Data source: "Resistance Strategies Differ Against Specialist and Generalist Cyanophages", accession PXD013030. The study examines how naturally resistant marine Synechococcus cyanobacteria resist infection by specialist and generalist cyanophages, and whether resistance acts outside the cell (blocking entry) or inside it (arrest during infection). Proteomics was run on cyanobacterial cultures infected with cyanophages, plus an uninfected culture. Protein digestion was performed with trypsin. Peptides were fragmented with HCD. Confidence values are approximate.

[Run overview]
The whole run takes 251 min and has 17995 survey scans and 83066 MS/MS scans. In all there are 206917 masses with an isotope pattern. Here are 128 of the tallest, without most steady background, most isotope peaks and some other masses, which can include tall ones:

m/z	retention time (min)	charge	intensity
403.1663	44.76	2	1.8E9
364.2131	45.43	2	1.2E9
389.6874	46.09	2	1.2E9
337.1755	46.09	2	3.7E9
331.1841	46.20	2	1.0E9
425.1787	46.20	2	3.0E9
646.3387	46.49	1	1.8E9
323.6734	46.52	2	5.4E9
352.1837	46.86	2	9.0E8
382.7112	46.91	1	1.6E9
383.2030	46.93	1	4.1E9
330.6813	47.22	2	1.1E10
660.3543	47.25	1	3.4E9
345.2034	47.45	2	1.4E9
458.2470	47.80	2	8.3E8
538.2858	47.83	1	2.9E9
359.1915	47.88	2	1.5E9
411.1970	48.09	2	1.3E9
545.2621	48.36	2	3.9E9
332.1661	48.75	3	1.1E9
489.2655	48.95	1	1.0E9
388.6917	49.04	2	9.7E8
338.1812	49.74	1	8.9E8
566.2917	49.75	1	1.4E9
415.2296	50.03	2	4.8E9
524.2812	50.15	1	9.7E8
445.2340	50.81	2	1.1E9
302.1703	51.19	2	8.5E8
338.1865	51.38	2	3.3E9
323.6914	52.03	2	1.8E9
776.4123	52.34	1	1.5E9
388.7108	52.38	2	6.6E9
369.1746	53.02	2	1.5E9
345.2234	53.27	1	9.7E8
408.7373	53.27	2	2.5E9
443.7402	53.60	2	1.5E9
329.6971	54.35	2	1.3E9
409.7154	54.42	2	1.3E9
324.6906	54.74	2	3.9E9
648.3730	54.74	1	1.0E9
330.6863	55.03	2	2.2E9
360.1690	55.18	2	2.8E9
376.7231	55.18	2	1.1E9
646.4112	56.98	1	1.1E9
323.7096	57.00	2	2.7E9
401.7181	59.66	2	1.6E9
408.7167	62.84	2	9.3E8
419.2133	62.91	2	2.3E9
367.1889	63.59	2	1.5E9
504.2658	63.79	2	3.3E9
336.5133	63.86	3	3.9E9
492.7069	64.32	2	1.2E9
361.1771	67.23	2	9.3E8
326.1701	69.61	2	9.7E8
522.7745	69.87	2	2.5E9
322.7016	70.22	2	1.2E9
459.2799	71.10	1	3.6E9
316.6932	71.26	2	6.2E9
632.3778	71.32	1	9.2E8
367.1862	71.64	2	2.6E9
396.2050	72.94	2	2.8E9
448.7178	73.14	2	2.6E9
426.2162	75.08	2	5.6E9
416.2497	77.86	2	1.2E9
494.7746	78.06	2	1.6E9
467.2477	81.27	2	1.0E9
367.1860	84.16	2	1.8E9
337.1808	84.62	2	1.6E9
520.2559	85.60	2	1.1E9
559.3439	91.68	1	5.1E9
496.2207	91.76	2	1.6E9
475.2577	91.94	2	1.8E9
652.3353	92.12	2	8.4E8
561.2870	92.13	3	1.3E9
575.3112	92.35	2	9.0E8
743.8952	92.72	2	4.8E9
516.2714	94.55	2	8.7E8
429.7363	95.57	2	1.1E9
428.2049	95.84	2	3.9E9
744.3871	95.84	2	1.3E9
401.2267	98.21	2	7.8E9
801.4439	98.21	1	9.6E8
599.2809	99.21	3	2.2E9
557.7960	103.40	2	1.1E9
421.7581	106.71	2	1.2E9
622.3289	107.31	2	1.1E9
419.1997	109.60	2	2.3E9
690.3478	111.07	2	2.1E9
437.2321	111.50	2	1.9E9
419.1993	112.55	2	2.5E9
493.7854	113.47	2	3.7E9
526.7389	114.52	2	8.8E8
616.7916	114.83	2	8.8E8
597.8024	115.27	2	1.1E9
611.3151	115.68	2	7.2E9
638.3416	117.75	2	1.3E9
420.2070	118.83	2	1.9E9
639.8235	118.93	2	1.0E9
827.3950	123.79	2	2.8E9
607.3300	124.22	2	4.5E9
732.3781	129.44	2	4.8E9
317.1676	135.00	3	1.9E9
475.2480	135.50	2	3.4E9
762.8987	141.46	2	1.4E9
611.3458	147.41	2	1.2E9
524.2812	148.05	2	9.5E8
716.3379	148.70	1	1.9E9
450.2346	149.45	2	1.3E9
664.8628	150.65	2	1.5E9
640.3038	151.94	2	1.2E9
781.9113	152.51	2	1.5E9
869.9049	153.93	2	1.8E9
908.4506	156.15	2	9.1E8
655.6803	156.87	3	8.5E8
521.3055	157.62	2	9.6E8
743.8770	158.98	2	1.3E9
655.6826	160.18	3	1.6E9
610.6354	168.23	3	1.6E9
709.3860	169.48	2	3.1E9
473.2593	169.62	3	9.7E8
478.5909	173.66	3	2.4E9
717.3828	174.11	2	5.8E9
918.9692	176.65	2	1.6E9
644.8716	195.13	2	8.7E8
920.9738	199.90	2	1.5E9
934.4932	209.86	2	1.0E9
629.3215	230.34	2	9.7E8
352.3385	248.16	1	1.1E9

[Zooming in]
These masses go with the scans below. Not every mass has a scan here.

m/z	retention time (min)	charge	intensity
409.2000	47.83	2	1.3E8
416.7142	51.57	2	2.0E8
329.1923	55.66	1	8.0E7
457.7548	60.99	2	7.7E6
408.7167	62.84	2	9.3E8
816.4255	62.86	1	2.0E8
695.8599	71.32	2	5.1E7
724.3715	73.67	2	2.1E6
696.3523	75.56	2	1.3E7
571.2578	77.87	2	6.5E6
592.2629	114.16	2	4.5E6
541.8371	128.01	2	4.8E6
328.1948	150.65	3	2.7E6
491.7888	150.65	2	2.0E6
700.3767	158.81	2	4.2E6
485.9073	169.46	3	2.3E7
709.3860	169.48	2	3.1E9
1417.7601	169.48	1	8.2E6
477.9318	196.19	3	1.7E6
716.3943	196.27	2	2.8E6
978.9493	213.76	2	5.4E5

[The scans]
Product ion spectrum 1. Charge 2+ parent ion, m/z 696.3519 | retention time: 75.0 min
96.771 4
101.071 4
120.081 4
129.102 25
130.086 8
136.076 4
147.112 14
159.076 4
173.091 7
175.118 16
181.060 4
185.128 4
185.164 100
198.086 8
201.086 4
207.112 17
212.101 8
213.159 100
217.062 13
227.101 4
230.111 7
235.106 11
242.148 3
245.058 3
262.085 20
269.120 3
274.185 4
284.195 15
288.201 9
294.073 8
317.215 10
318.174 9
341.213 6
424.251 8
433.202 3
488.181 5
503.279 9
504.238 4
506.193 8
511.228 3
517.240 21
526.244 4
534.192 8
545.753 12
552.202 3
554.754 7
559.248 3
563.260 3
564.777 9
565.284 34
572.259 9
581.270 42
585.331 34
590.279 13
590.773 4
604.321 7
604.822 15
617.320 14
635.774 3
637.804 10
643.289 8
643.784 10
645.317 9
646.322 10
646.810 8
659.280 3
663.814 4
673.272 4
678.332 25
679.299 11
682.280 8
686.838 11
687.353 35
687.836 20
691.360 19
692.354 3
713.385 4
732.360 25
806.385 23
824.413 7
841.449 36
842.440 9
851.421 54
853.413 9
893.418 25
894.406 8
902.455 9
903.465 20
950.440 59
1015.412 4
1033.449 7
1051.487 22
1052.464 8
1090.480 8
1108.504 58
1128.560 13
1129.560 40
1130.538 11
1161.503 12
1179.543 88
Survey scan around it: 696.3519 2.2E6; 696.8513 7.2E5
Proposed sequence: VLAGTGSN[Deamidated]STGEAVK
Conf.: 0.99
Other candidates: nothing close
Identified fragments:
ion	m/z
y1-H2O	129.102
y1-NH3	130.086
y1	147.112
int GT	159.076
int EA-CO	173.091
int LA	185.128
a2	185.164
int EA	201.086
int AGT-H2O	212.101
b2	213.159
int AGT	230.111
int LAG	242.148
b3	284.195
y3	317.215
b4	341.213
b5-H2O	424.251
y5	503.279
y11-H2O²⁺	517.240
y11²⁺	526.244
y12-H2O²⁺	545.753
y12²⁺	554.754
y13-H2O²⁺	581.270
y13²⁺	590.279
y6	604.321
y14-H2O²⁺	637.804
y14²⁺	646.810
precursor-H2O²⁺	687.353
precursor-NH3²⁺	687.836
y7	691.360
y8	806.385
y9	893.418
y10	950.440
y11	1051.487
y12-H2O	1090.480
y12	1108.504
y13	1179.543

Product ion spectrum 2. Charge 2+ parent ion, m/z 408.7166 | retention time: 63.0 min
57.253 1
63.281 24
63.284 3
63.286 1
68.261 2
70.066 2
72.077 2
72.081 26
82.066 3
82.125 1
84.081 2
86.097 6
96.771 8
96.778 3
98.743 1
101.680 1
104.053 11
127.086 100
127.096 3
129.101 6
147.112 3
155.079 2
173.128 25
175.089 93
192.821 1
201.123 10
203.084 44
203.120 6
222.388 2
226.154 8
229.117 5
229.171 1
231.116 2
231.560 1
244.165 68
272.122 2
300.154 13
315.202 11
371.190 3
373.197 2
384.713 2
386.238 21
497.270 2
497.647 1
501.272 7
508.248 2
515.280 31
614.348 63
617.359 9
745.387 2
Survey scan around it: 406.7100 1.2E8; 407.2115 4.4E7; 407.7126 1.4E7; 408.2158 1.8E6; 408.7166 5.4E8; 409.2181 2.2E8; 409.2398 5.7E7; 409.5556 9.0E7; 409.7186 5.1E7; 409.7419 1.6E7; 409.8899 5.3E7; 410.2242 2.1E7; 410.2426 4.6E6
Proposed sequence: AMVEAAPK
Conf.: 0.99
Other candidates: nothing close
Identified fragments:
ion	m/z
Imm-P	70.066
Imm-V	72.081
Imm-K-NH3	84.081
Imm-M	104.053
y1-H2O	129.101
y1	147.112
a2	175.089
int VE-CO	201.123
b2	203.084
int MV-CO	203.120
y2-H2O	226.154
int VE	229.117
int MV	231.116
y2	244.165
int EAA	272.122
int VEA	300.154
y3	315.202
int VEAA	371.190
y7²⁺	373.197
y4	386.238
y5-H2O	497.270
y5	515.280
y6	614.348
y7	745.387

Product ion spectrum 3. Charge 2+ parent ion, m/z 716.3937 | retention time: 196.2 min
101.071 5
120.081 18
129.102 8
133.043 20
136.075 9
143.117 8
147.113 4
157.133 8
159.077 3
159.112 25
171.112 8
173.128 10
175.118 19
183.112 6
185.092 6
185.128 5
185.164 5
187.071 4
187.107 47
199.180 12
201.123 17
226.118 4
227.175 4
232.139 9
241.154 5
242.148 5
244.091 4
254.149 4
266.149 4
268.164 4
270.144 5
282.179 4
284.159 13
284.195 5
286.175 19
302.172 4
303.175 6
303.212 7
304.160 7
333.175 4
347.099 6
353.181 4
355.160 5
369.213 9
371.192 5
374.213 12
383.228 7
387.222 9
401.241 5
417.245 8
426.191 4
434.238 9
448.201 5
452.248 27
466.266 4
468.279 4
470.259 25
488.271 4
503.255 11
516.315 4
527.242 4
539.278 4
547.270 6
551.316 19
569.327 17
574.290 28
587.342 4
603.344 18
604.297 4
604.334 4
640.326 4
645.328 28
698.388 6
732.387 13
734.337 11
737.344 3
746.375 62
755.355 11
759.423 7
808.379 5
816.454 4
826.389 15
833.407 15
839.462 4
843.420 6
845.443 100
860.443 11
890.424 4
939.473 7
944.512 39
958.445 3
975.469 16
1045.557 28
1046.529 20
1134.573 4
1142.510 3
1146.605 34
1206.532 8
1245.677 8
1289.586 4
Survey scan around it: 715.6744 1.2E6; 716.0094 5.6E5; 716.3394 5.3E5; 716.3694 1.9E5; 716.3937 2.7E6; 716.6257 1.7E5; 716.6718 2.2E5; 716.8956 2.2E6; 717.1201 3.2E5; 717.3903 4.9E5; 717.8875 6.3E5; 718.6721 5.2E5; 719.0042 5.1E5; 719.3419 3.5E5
Proposed sequence: none found

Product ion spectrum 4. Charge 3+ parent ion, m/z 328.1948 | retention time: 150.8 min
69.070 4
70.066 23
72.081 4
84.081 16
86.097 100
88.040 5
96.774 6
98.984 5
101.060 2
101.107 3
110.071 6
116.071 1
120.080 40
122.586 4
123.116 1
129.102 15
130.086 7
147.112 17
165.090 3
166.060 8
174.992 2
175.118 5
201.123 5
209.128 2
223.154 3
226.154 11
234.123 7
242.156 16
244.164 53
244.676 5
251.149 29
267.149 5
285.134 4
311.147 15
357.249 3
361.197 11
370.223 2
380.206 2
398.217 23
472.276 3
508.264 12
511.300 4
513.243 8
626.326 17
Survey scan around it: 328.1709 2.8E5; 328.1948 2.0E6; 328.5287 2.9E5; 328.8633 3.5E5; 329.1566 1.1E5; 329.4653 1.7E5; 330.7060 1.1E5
Proposed sequence: IHFLDIPK
Conf.: 0.99
Other candidates: nothing close
Identified fragments:
ion	m/z
Imm-P	70.066
Imm-K-NH3	84.081
Imm-L/I	86.097
Imm-D	88.040
Imm-K	101.107
Imm-H	110.071
Imm-F	120.080
y2²⁺	122.586
y1-H2O	129.102
y1-NH3	130.086
y1	147.112
a2	223.154
y2-H2O	226.154
y2	244.164
b2	251.149
int HF	285.134
y3	357.249
a3	370.223
b3-H2O	380.206
b3	398.217
y4	472.276
b4	511.300
int HFLD	513.243
b5	626.326

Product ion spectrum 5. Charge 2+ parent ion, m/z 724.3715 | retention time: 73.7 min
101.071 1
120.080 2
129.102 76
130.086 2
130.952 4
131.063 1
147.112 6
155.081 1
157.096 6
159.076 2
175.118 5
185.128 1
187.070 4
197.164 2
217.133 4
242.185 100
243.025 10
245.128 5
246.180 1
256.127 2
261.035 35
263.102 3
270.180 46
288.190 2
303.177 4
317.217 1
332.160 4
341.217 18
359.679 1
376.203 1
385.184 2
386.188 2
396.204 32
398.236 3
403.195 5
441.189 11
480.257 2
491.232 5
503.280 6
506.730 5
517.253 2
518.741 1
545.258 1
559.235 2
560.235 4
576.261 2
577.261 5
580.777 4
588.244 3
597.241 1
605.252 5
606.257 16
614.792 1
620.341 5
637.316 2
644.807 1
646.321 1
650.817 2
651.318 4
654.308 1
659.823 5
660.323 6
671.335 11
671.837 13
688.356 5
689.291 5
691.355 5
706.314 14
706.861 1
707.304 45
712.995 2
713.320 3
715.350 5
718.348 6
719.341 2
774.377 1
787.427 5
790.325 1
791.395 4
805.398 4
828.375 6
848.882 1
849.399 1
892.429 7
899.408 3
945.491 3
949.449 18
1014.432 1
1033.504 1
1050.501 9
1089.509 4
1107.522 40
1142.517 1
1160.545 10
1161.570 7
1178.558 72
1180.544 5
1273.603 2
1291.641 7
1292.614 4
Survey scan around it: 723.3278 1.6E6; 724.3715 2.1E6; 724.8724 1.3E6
Compared with scan 1, the neutral mass is about 56.04 Da heavier. Shared peaks include scan 1's y1, y3, y5 and y7. Shifted by that mass: scan 1's y9 to 949.449 (y10 here), y11 to 1107.522 (y12 here).
Proposed sequence: [Carbamidomethyl]-VLAGTGSNSTGEAVK
Conf.: 0.85
Other candidates: nothing close
Identified fragments:
ion	m/z
a1	129.102
y1-NH3	130.086
y1	147.112
b1	157.096
int GT	159.076
int LA	185.128
int GE	187.070
a2	242.185
y2	246.180
b2	270.180
y3	317.217
b3	341.217
b4	398.236
y5	503.280
y12-H2O²⁺	545.258
y13-H2O²⁺	580.777
y14-H2O²⁺	637.316
y14²⁺	646.321
y7	691.355
y8	805.398
y9	892.429
y10	949.449
y11	1050.501
y12-H2O	1089.509
y12	1107.522
y13-H2O	1160.545
y13	1178.558
y14	1291.641

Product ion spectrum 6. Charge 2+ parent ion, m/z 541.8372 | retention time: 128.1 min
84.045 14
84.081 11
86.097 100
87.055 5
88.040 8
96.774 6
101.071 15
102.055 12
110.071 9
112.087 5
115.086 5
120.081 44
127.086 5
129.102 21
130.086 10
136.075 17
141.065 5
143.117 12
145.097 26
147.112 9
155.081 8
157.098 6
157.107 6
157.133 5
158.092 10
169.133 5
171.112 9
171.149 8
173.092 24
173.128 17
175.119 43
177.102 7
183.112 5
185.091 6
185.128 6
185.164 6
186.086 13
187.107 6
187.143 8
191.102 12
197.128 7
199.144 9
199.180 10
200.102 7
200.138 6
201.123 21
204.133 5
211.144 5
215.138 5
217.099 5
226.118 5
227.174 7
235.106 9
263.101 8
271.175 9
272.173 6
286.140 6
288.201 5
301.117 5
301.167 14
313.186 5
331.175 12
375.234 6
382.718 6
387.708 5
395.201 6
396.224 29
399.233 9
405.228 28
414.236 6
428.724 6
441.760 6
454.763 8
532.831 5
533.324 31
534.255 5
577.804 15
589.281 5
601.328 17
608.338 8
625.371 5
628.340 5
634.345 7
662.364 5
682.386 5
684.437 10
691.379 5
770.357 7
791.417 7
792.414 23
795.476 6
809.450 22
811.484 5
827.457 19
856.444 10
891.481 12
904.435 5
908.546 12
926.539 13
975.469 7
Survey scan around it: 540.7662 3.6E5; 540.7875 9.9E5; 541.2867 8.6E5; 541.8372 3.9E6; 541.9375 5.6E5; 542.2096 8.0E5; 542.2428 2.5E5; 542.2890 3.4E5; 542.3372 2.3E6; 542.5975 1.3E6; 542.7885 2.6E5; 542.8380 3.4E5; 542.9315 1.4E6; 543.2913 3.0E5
Proposed sequence: RLEPVSLIR
Conf.: 0.85
Other candidates: nothing close
Identified fragments:
ion	m/z
Imm-E-H2O	84.045
Imm-L/I	86.097
Imm-E	102.055
Imm-R-NH3	112.087
y1-H2O	157.107
y1-NH3	158.092
y1	175.119
y2-NH3	271.175
y2	288.201
b3	399.233
precursor-H2O²⁺	532.831
precursor-NH3²⁺	533.324
b6	682.386
y6	684.437
b7	795.476
b8	908.546

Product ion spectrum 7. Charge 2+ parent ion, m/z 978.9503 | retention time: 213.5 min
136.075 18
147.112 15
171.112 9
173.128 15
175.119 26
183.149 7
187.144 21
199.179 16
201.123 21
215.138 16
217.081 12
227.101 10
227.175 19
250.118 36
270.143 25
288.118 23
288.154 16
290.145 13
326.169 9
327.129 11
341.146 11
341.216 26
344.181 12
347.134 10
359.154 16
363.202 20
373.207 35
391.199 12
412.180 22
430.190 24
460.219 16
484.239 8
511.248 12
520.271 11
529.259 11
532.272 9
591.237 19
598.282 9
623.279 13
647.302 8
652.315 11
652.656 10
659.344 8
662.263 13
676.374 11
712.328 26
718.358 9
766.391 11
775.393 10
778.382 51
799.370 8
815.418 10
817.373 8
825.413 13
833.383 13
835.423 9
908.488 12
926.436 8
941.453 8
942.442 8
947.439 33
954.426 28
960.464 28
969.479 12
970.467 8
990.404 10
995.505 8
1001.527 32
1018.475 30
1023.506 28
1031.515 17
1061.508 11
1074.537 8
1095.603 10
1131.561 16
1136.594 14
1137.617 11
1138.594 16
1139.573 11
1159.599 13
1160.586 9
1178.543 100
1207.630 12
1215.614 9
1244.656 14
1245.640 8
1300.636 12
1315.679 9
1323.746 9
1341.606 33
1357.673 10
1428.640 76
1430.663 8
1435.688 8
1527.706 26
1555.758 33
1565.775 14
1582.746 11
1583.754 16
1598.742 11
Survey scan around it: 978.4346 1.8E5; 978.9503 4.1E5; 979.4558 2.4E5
Proposed sequence: SEAAAVSYPTFWDDLER
Conf.: 0.99
Other candidates: nothing close
Identified fragments:
ion	m/z
Imm-Y	136.075
y1	175.119
b2	217.081
b3	288.118
b4-H2O	341.146
b4	359.154
b5-H2O	412.180
b5	430.190
b6-H2O	511.248
b6	529.259
y4	532.272
b7-H2O	598.282
y5	647.302
y6	833.383
y16-H2O²⁺	926.436
y9	1178.543
y10	1341.606
y11	1428.640
y12	1527.706
y13	1598.742

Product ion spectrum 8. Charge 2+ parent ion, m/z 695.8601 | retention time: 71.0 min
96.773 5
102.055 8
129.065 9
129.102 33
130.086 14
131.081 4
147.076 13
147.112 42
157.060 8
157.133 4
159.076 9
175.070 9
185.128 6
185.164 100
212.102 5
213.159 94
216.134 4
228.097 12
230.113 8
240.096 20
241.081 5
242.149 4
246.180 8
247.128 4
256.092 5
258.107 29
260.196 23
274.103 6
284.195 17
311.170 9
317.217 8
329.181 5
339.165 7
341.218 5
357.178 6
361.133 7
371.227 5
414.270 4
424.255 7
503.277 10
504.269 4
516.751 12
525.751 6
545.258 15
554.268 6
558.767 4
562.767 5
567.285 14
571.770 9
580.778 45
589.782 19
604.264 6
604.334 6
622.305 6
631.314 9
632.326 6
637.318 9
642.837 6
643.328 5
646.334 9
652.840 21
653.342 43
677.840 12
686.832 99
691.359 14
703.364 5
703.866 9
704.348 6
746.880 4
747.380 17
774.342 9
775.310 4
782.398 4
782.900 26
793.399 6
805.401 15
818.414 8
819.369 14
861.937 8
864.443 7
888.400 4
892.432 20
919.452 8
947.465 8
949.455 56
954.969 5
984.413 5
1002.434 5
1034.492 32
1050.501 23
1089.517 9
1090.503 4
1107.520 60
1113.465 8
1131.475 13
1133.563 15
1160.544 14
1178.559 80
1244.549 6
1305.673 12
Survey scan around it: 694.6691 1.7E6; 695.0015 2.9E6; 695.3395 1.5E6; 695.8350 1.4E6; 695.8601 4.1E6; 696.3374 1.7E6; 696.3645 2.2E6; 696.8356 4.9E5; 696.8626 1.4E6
Relative to scan 5, the neutral mass is about 57.02 Da lighter. The peaks in common include scan 5's y5, y7, y8, y9, y10, y11, y12 and y13. Shifted by that mass: that scan's b2 to 213.159, b3 to 284.195, b4 to 341.218.
Proposed sequence: VLAGTGSNSTGEAVK
Conf.: 0.99
Other candidates: nothing close
Identified fragments:
ion	m/z
Imm-E	102.055
int AG	129.065
y1-H2O	129.102
y1-NH3	130.086
int GT-CO	131.081
y1	147.112
int LA-CO	157.133
int GT	159.076
int LA	185.128
a2	185.164
int AGT-H2O	212.102
b2	213.159
int AGT	230.113
int GEA-H2O	240.096
int LAG	242.149
y2	246.180
int GEA	258.107
b3	284.195
y3	317.217
b4	341.218
int GEAV	357.178
b5-H2O	424.255
y5	503.277
y11-H2O²⁺	516.751
y11²⁺	525.751
y12-H2O²⁺	545.258
y12²⁺	554.268
y13-H2O²⁺	580.778
y13²⁺	589.782
y14-H2O²⁺	637.318
y7	691.359
y8	805.401
y9	892.432
y10	949.455
y11	1050.501
y12-H2O	1089.517
y12-NH3	1090.503
y12	1107.520
y13-H2O	1160.544
y13	1178.559

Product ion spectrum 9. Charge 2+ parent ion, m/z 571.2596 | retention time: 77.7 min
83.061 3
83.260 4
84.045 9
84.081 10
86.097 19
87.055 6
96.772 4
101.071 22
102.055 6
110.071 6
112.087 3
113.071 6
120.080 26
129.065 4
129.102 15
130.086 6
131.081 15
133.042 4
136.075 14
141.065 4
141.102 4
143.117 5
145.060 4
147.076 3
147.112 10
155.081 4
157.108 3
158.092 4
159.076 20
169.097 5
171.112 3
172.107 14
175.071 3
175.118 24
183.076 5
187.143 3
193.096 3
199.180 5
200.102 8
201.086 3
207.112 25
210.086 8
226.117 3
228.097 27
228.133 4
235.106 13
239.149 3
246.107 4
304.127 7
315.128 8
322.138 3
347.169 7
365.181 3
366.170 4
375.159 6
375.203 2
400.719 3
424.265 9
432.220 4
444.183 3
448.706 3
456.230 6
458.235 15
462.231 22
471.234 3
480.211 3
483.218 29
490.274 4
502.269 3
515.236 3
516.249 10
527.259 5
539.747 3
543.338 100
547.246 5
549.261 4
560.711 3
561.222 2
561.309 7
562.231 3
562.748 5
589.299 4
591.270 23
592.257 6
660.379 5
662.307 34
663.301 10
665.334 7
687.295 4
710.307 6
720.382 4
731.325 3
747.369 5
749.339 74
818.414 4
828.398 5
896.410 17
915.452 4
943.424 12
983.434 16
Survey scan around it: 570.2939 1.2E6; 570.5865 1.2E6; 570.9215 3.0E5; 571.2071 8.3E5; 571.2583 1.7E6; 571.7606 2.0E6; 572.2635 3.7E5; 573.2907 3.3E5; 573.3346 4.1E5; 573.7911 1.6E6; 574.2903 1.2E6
Proposed sequence: ASSFSAESAER
Conf.: 0.99
Other candidates: nothing close
Identified fragments:
ion	m/z
Imm-E-H2O	84.045
Imm-E	102.055
Imm-R-NH3	112.087
Imm-F	120.080
a2	131.081
b2-H2O	141.065
y1-H2O	157.108
y1-NH3	158.092
b2	159.076
y1	175.118
b3-H2O	228.097
b3	246.107
int SSF-H2O	304.127
int SSF	322.138
y7-H2O²⁺	366.170
y8²⁺	448.706
y4	462.231
b5	480.211
y9-H2O²⁺	483.218
precursor-NH3²⁺	562.748
y5	591.270
y6	662.307
y7-H2O	731.325
y7	749.339
y8	896.410
y9	983.434

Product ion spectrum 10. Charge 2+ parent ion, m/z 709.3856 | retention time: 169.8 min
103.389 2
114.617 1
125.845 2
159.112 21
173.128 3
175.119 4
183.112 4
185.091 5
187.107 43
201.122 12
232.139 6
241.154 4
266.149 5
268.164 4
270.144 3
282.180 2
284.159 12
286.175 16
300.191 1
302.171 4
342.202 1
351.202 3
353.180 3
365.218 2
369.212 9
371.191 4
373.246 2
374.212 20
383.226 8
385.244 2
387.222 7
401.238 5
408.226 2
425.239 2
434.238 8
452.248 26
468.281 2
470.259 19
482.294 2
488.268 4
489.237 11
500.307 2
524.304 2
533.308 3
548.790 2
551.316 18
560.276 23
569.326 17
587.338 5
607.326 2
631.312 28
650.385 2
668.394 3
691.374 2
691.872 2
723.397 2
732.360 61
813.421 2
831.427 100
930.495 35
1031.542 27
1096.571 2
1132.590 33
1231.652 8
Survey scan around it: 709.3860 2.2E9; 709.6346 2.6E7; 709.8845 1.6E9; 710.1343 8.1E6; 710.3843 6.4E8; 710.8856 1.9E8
Proposed sequence: SVVTTVVTAADAAGR
Conf.: 0.99
Other candidates: nothing close
Identified fragments:
ion	m/z
a2	159.112
int VT-CO	173.128
y1	175.119
int VT-H2O	183.112
b2	187.107
int VT	201.122
y2	232.139
b3-H2O	268.164
int VVT-H2O	282.180
int VTT-H2O	284.159
b3	286.175
int VVT	300.191
int VTT	302.171
b4-H2O	369.212
y4	374.212
b4	387.222
int VVTT	401.238
b5-H2O	470.259
b5	488.268
y5	489.237
y6	560.276
b6-H2O	569.326
b6	587.338
y13-H2O²⁺	607.326
y7	631.312
b7-H2O	668.394
y8	732.360
y9-H2O	813.421
y9	831.427
y10	930.495
y11	1031.542
y12	1132.590
y13	1231.652

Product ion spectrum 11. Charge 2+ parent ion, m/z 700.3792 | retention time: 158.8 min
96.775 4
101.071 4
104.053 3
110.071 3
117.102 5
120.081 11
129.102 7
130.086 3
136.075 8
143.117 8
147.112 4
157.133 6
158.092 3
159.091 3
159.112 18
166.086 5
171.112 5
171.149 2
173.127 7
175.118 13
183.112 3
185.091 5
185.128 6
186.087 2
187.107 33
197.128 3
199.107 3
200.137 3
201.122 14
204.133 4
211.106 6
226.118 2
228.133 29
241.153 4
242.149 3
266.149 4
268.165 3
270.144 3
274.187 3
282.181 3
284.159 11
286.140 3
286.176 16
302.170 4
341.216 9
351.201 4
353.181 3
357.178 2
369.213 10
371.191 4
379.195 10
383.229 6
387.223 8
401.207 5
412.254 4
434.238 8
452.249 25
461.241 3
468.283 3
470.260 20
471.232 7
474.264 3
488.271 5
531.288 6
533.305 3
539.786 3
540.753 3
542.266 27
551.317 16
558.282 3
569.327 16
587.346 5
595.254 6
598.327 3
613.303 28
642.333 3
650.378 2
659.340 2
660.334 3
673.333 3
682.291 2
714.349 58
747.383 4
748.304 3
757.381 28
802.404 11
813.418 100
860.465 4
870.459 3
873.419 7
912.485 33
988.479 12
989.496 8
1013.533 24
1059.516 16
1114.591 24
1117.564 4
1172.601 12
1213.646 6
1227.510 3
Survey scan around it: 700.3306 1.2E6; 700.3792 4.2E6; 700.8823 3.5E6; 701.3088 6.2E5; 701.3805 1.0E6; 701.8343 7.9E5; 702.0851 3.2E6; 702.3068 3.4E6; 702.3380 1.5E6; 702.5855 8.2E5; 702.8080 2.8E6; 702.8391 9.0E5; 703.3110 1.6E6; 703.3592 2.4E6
Against scan 10, this peptide measures about 18.01 Da lighter. Recurring here: that scan's b2, b3, b4, b5 and y1. Shifted by that mass: that scan's y5 to 471.232, y6 to 542.266, y7 to 613.303, y8 to 714.349, y9 to 813.418.
Proposed sequence: SVVTTVVTAAD[Dehydrated]AAGR
Conf.: 0.85
Other candidates: nothing close
Identified fragments:
ion	m/z
y1-NH3	158.092
a2	159.112
int VT-CO	173.127
y1	175.118
int VT-H2O	183.112
b2	187.107
int VT	201.122
b3-H2O	268.165
int VTT-H2O	284.159
b3	286.176
int VTT	302.170
b4-H2O	369.213
b4	387.223
b5-H2O	470.260
y5	471.232
b5	488.271
y6	542.266
b6-H2O	569.327
y13-H2O²⁺	598.327
y7	613.303
y8	714.349
y9	813.418
y10	912.485
y11	1013.533
y12	1114.591
y13	1213.646

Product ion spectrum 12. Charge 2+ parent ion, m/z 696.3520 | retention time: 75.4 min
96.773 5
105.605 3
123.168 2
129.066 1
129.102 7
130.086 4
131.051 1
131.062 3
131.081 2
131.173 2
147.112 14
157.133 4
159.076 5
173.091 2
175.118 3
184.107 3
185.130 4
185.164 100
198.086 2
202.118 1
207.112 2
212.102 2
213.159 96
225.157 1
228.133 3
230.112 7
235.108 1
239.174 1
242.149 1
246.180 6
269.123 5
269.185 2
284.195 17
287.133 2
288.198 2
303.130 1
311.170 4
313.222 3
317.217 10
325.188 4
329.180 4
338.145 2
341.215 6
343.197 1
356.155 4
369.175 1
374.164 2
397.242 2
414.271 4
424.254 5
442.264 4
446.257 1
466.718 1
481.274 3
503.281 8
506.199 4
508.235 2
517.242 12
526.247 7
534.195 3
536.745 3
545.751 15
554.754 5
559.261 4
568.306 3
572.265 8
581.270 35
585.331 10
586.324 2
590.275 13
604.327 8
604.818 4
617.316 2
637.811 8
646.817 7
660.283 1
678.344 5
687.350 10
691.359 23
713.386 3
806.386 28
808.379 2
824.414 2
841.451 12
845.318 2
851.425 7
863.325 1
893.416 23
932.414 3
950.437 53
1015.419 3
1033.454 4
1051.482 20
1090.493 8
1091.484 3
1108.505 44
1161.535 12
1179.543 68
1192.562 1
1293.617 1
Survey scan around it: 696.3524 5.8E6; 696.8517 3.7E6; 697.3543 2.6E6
Same precursor as scan 1 and at about the same time. Shared peaks include that scan's y10, y11, y11²⁺, y12, y12²⁺, y13, y13²⁺ and y14²⁺.
Proposed sequence: VLAGTGSN[Deamidated]STGEAVK
Conf.: 0.99
Other candidates: nothing close
Identified fragments:
ion	m/z
int AG	129.066
y1-H2O	129.102
y1-NH3	130.086
int GT-CO	131.081
y1	147.112
int LA-CO	157.133
int GT	159.076
int LA	185.130
a2	185.164
int AGT-H2O	212.102
b2	213.159
int AGT	230.112
int LAG	242.149
y2	246.180
b3	284.195
int AGTG	287.133
int GTGS	303.130
a4	313.222
y3	317.217
b4	341.215
int LAGT	343.197
a5	414.271
b5-H2O	424.254
b5	442.264
y4	446.257
y10-H2O²⁺	466.718
b6-H2O	481.274
y5	503.281
y11-H2O²⁺	517.242
y11²⁺	526.247
y12-H2O²⁺	545.751
y12²⁺	554.754
b7-H2O	568.306
y13-H2O²⁺	581.270
y13²⁺	590.275
y6	604.327
y14-H2O²⁺	637.811
y14²⁺	646.817
precursor-H2O²⁺	687.350
y7	691.359
y8	806.386
y9	893.416
y10	950.437
y11	1051.482
y12-H2O	1090.493
y12-NH3	1091.484
y12	1108.505
y13-H2O	1161.535
y13	1179.543

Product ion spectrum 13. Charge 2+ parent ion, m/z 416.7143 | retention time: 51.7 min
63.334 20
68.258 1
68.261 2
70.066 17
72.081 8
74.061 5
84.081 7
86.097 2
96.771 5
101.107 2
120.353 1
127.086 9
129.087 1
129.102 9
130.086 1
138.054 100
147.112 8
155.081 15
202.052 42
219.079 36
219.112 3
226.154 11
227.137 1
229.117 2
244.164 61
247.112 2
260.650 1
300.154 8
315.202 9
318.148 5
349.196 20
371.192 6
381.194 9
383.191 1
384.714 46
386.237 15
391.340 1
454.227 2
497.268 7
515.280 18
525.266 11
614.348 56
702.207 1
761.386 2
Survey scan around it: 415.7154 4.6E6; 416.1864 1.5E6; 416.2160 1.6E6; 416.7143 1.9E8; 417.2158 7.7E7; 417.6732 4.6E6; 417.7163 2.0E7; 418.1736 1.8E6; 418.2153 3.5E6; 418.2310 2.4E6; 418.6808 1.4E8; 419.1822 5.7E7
Compared with scan 2, this peptide measures about 16.00 Da heavier. The peaks in common include scan 2's y1, y2, y3, y4, y5 and y6. Shifted by that mass, divided by the ion's charge: scan 2's b2 to 219.079, y7 to 761.386, y7²⁺ to 381.194.
Proposed sequence: AM[Oxidation]VEAAPK
Conf.: 0.99
Other candidates: nothing close
Identified fragments:
ion	m/z
Imm-P	70.066
Imm-V	72.081
Imm-K-NH3	84.081
Imm-K	101.107
y1-H2O	129.102
y1-NH3	130.086
y1	147.112
b2-CH4SO	155.081
b2	219.079
y2-H2O	226.154
y2-NH3	227.137
int VE	229.117
y2	244.164
int M[Oxidation]V	247.112
int VEA	300.154
y3	315.202
b3	318.148
y7-CH4SO²⁺	349.196
int VEAA	371.192
y7²⁺	381.194
b4-CH4SO	383.191
precursor-CH4SO²⁺	384.714
y4	386.237
b5-CH4SO	454.227
y5-H2O	497.268
y5	515.280
b6-CH4SO	525.266
y6	614.348
y7	761.386

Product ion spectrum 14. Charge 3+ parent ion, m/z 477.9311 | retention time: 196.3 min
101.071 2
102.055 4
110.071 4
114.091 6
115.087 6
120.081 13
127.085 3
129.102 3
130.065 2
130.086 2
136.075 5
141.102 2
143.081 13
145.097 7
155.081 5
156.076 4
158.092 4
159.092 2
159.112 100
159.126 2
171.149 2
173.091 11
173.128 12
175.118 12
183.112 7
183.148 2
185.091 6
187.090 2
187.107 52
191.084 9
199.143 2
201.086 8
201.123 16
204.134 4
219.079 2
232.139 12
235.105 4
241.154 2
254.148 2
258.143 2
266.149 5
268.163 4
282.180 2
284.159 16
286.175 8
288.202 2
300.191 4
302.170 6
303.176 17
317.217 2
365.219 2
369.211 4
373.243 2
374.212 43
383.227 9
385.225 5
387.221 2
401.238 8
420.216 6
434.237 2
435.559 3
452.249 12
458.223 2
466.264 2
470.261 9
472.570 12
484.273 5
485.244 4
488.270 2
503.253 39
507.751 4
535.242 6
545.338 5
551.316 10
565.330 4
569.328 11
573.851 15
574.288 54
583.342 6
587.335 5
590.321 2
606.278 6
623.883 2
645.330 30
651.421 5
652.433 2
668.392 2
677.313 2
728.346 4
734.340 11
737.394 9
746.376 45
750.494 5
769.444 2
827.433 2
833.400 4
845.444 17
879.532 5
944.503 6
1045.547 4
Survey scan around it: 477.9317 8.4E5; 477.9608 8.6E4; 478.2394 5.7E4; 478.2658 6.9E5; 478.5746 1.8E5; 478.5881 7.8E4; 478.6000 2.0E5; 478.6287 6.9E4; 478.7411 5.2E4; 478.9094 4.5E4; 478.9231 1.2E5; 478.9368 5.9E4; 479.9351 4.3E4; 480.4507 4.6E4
Proposed sequence: unassigned

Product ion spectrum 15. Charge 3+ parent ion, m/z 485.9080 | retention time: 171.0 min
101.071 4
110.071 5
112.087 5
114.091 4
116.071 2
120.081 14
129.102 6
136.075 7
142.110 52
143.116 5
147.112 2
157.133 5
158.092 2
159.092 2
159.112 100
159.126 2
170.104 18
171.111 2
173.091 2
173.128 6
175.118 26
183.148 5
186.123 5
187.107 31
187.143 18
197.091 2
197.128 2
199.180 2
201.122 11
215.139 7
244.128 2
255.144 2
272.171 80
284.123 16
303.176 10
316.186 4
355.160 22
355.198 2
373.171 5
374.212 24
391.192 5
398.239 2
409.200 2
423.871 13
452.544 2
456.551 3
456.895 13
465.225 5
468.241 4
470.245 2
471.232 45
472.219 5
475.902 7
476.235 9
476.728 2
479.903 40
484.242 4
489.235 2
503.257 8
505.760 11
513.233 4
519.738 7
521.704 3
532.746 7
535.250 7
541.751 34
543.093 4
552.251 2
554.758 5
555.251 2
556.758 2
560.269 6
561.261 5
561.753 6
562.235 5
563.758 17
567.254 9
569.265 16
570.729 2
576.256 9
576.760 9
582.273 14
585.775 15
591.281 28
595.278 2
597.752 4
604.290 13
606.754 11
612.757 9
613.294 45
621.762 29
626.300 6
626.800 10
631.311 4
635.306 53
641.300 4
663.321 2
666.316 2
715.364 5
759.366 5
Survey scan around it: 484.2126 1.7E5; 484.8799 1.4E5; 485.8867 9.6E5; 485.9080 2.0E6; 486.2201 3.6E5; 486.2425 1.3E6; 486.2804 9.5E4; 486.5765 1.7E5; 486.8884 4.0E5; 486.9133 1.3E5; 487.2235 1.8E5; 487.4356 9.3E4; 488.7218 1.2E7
Proposed sequence: no peptide assigned

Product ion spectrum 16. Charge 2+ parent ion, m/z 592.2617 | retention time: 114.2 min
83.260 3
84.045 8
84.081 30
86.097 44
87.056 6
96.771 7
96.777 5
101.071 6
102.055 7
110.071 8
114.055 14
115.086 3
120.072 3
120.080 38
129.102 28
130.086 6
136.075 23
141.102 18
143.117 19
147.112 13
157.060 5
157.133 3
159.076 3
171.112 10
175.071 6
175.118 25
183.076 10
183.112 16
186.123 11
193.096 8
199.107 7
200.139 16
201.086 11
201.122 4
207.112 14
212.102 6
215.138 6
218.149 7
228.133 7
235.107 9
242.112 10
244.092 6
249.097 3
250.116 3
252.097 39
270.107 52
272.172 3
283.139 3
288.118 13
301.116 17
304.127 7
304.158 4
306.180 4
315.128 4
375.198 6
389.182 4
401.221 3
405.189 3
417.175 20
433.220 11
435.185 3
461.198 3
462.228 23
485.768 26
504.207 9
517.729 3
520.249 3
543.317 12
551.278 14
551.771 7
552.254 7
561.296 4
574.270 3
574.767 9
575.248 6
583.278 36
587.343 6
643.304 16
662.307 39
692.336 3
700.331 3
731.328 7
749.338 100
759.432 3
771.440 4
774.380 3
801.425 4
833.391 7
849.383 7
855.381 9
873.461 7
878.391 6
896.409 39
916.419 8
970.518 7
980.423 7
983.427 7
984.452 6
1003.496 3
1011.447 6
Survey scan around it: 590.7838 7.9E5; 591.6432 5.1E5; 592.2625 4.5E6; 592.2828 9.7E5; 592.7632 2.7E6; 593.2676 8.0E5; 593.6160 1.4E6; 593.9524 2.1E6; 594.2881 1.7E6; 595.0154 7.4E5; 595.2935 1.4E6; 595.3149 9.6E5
Against scan 9, this peptide measures about 42.00 Da heavier. Recurring here: that scan's y1, y4, y6, y7 and y8. Moved by the same mass: that scan's b2 to 201.086, b3 to 288.118.
Proposed sequence: [Acetyl]-ASSFSAESAER
Conf.: 0.99
Other candidates: nothing close
Identified fragments:
ion	m/z
Imm-E-H2O	84.045
Imm-E	102.055
b1	114.055
Imm-F	120.080
y1	175.118
b2-H2O	183.076
b2	201.086
b3-H2O	270.107
b3	288.118
y2	304.158
y3	375.198
b4-H2O	417.175
b4	435.185
y4	462.228
b5-H2O	504.207
b6-H2O	575.248
y6	662.307
y7-H2O	731.328
y7	749.338
y8-H2O	878.391
y8	896.409

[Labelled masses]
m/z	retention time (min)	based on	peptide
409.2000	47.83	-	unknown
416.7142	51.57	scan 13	AM[Oxidation]VEAAPK
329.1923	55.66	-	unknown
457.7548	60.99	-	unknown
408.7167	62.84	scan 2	AMVEAAPK
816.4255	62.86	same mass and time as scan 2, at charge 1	AMVEAAPK
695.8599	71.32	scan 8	VLAGTGSNSTGEAVK
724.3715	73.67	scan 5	[Carbamidomethyl]-VLAGTGSNSTGEAVK
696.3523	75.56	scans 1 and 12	VLAGTGSN[Deamidated]STGEAVK
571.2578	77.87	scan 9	ASSFSAESAER
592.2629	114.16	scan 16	[Acetyl]-ASSFSAESAER
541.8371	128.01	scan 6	RLEPVSLIR
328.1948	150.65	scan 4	IHFLDIPK
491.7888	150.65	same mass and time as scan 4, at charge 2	IHFLDIPK
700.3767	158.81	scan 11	SVVTTVVTAAD[Dehydrated]AAGR
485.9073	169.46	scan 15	unknown
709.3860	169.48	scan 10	SVVTTVVTAADAAGR
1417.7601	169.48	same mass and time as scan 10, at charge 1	SVVTTVVTAADAAGR
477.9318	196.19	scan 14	unknown
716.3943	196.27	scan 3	unknown
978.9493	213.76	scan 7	SEAAAVSYPTFWDDLER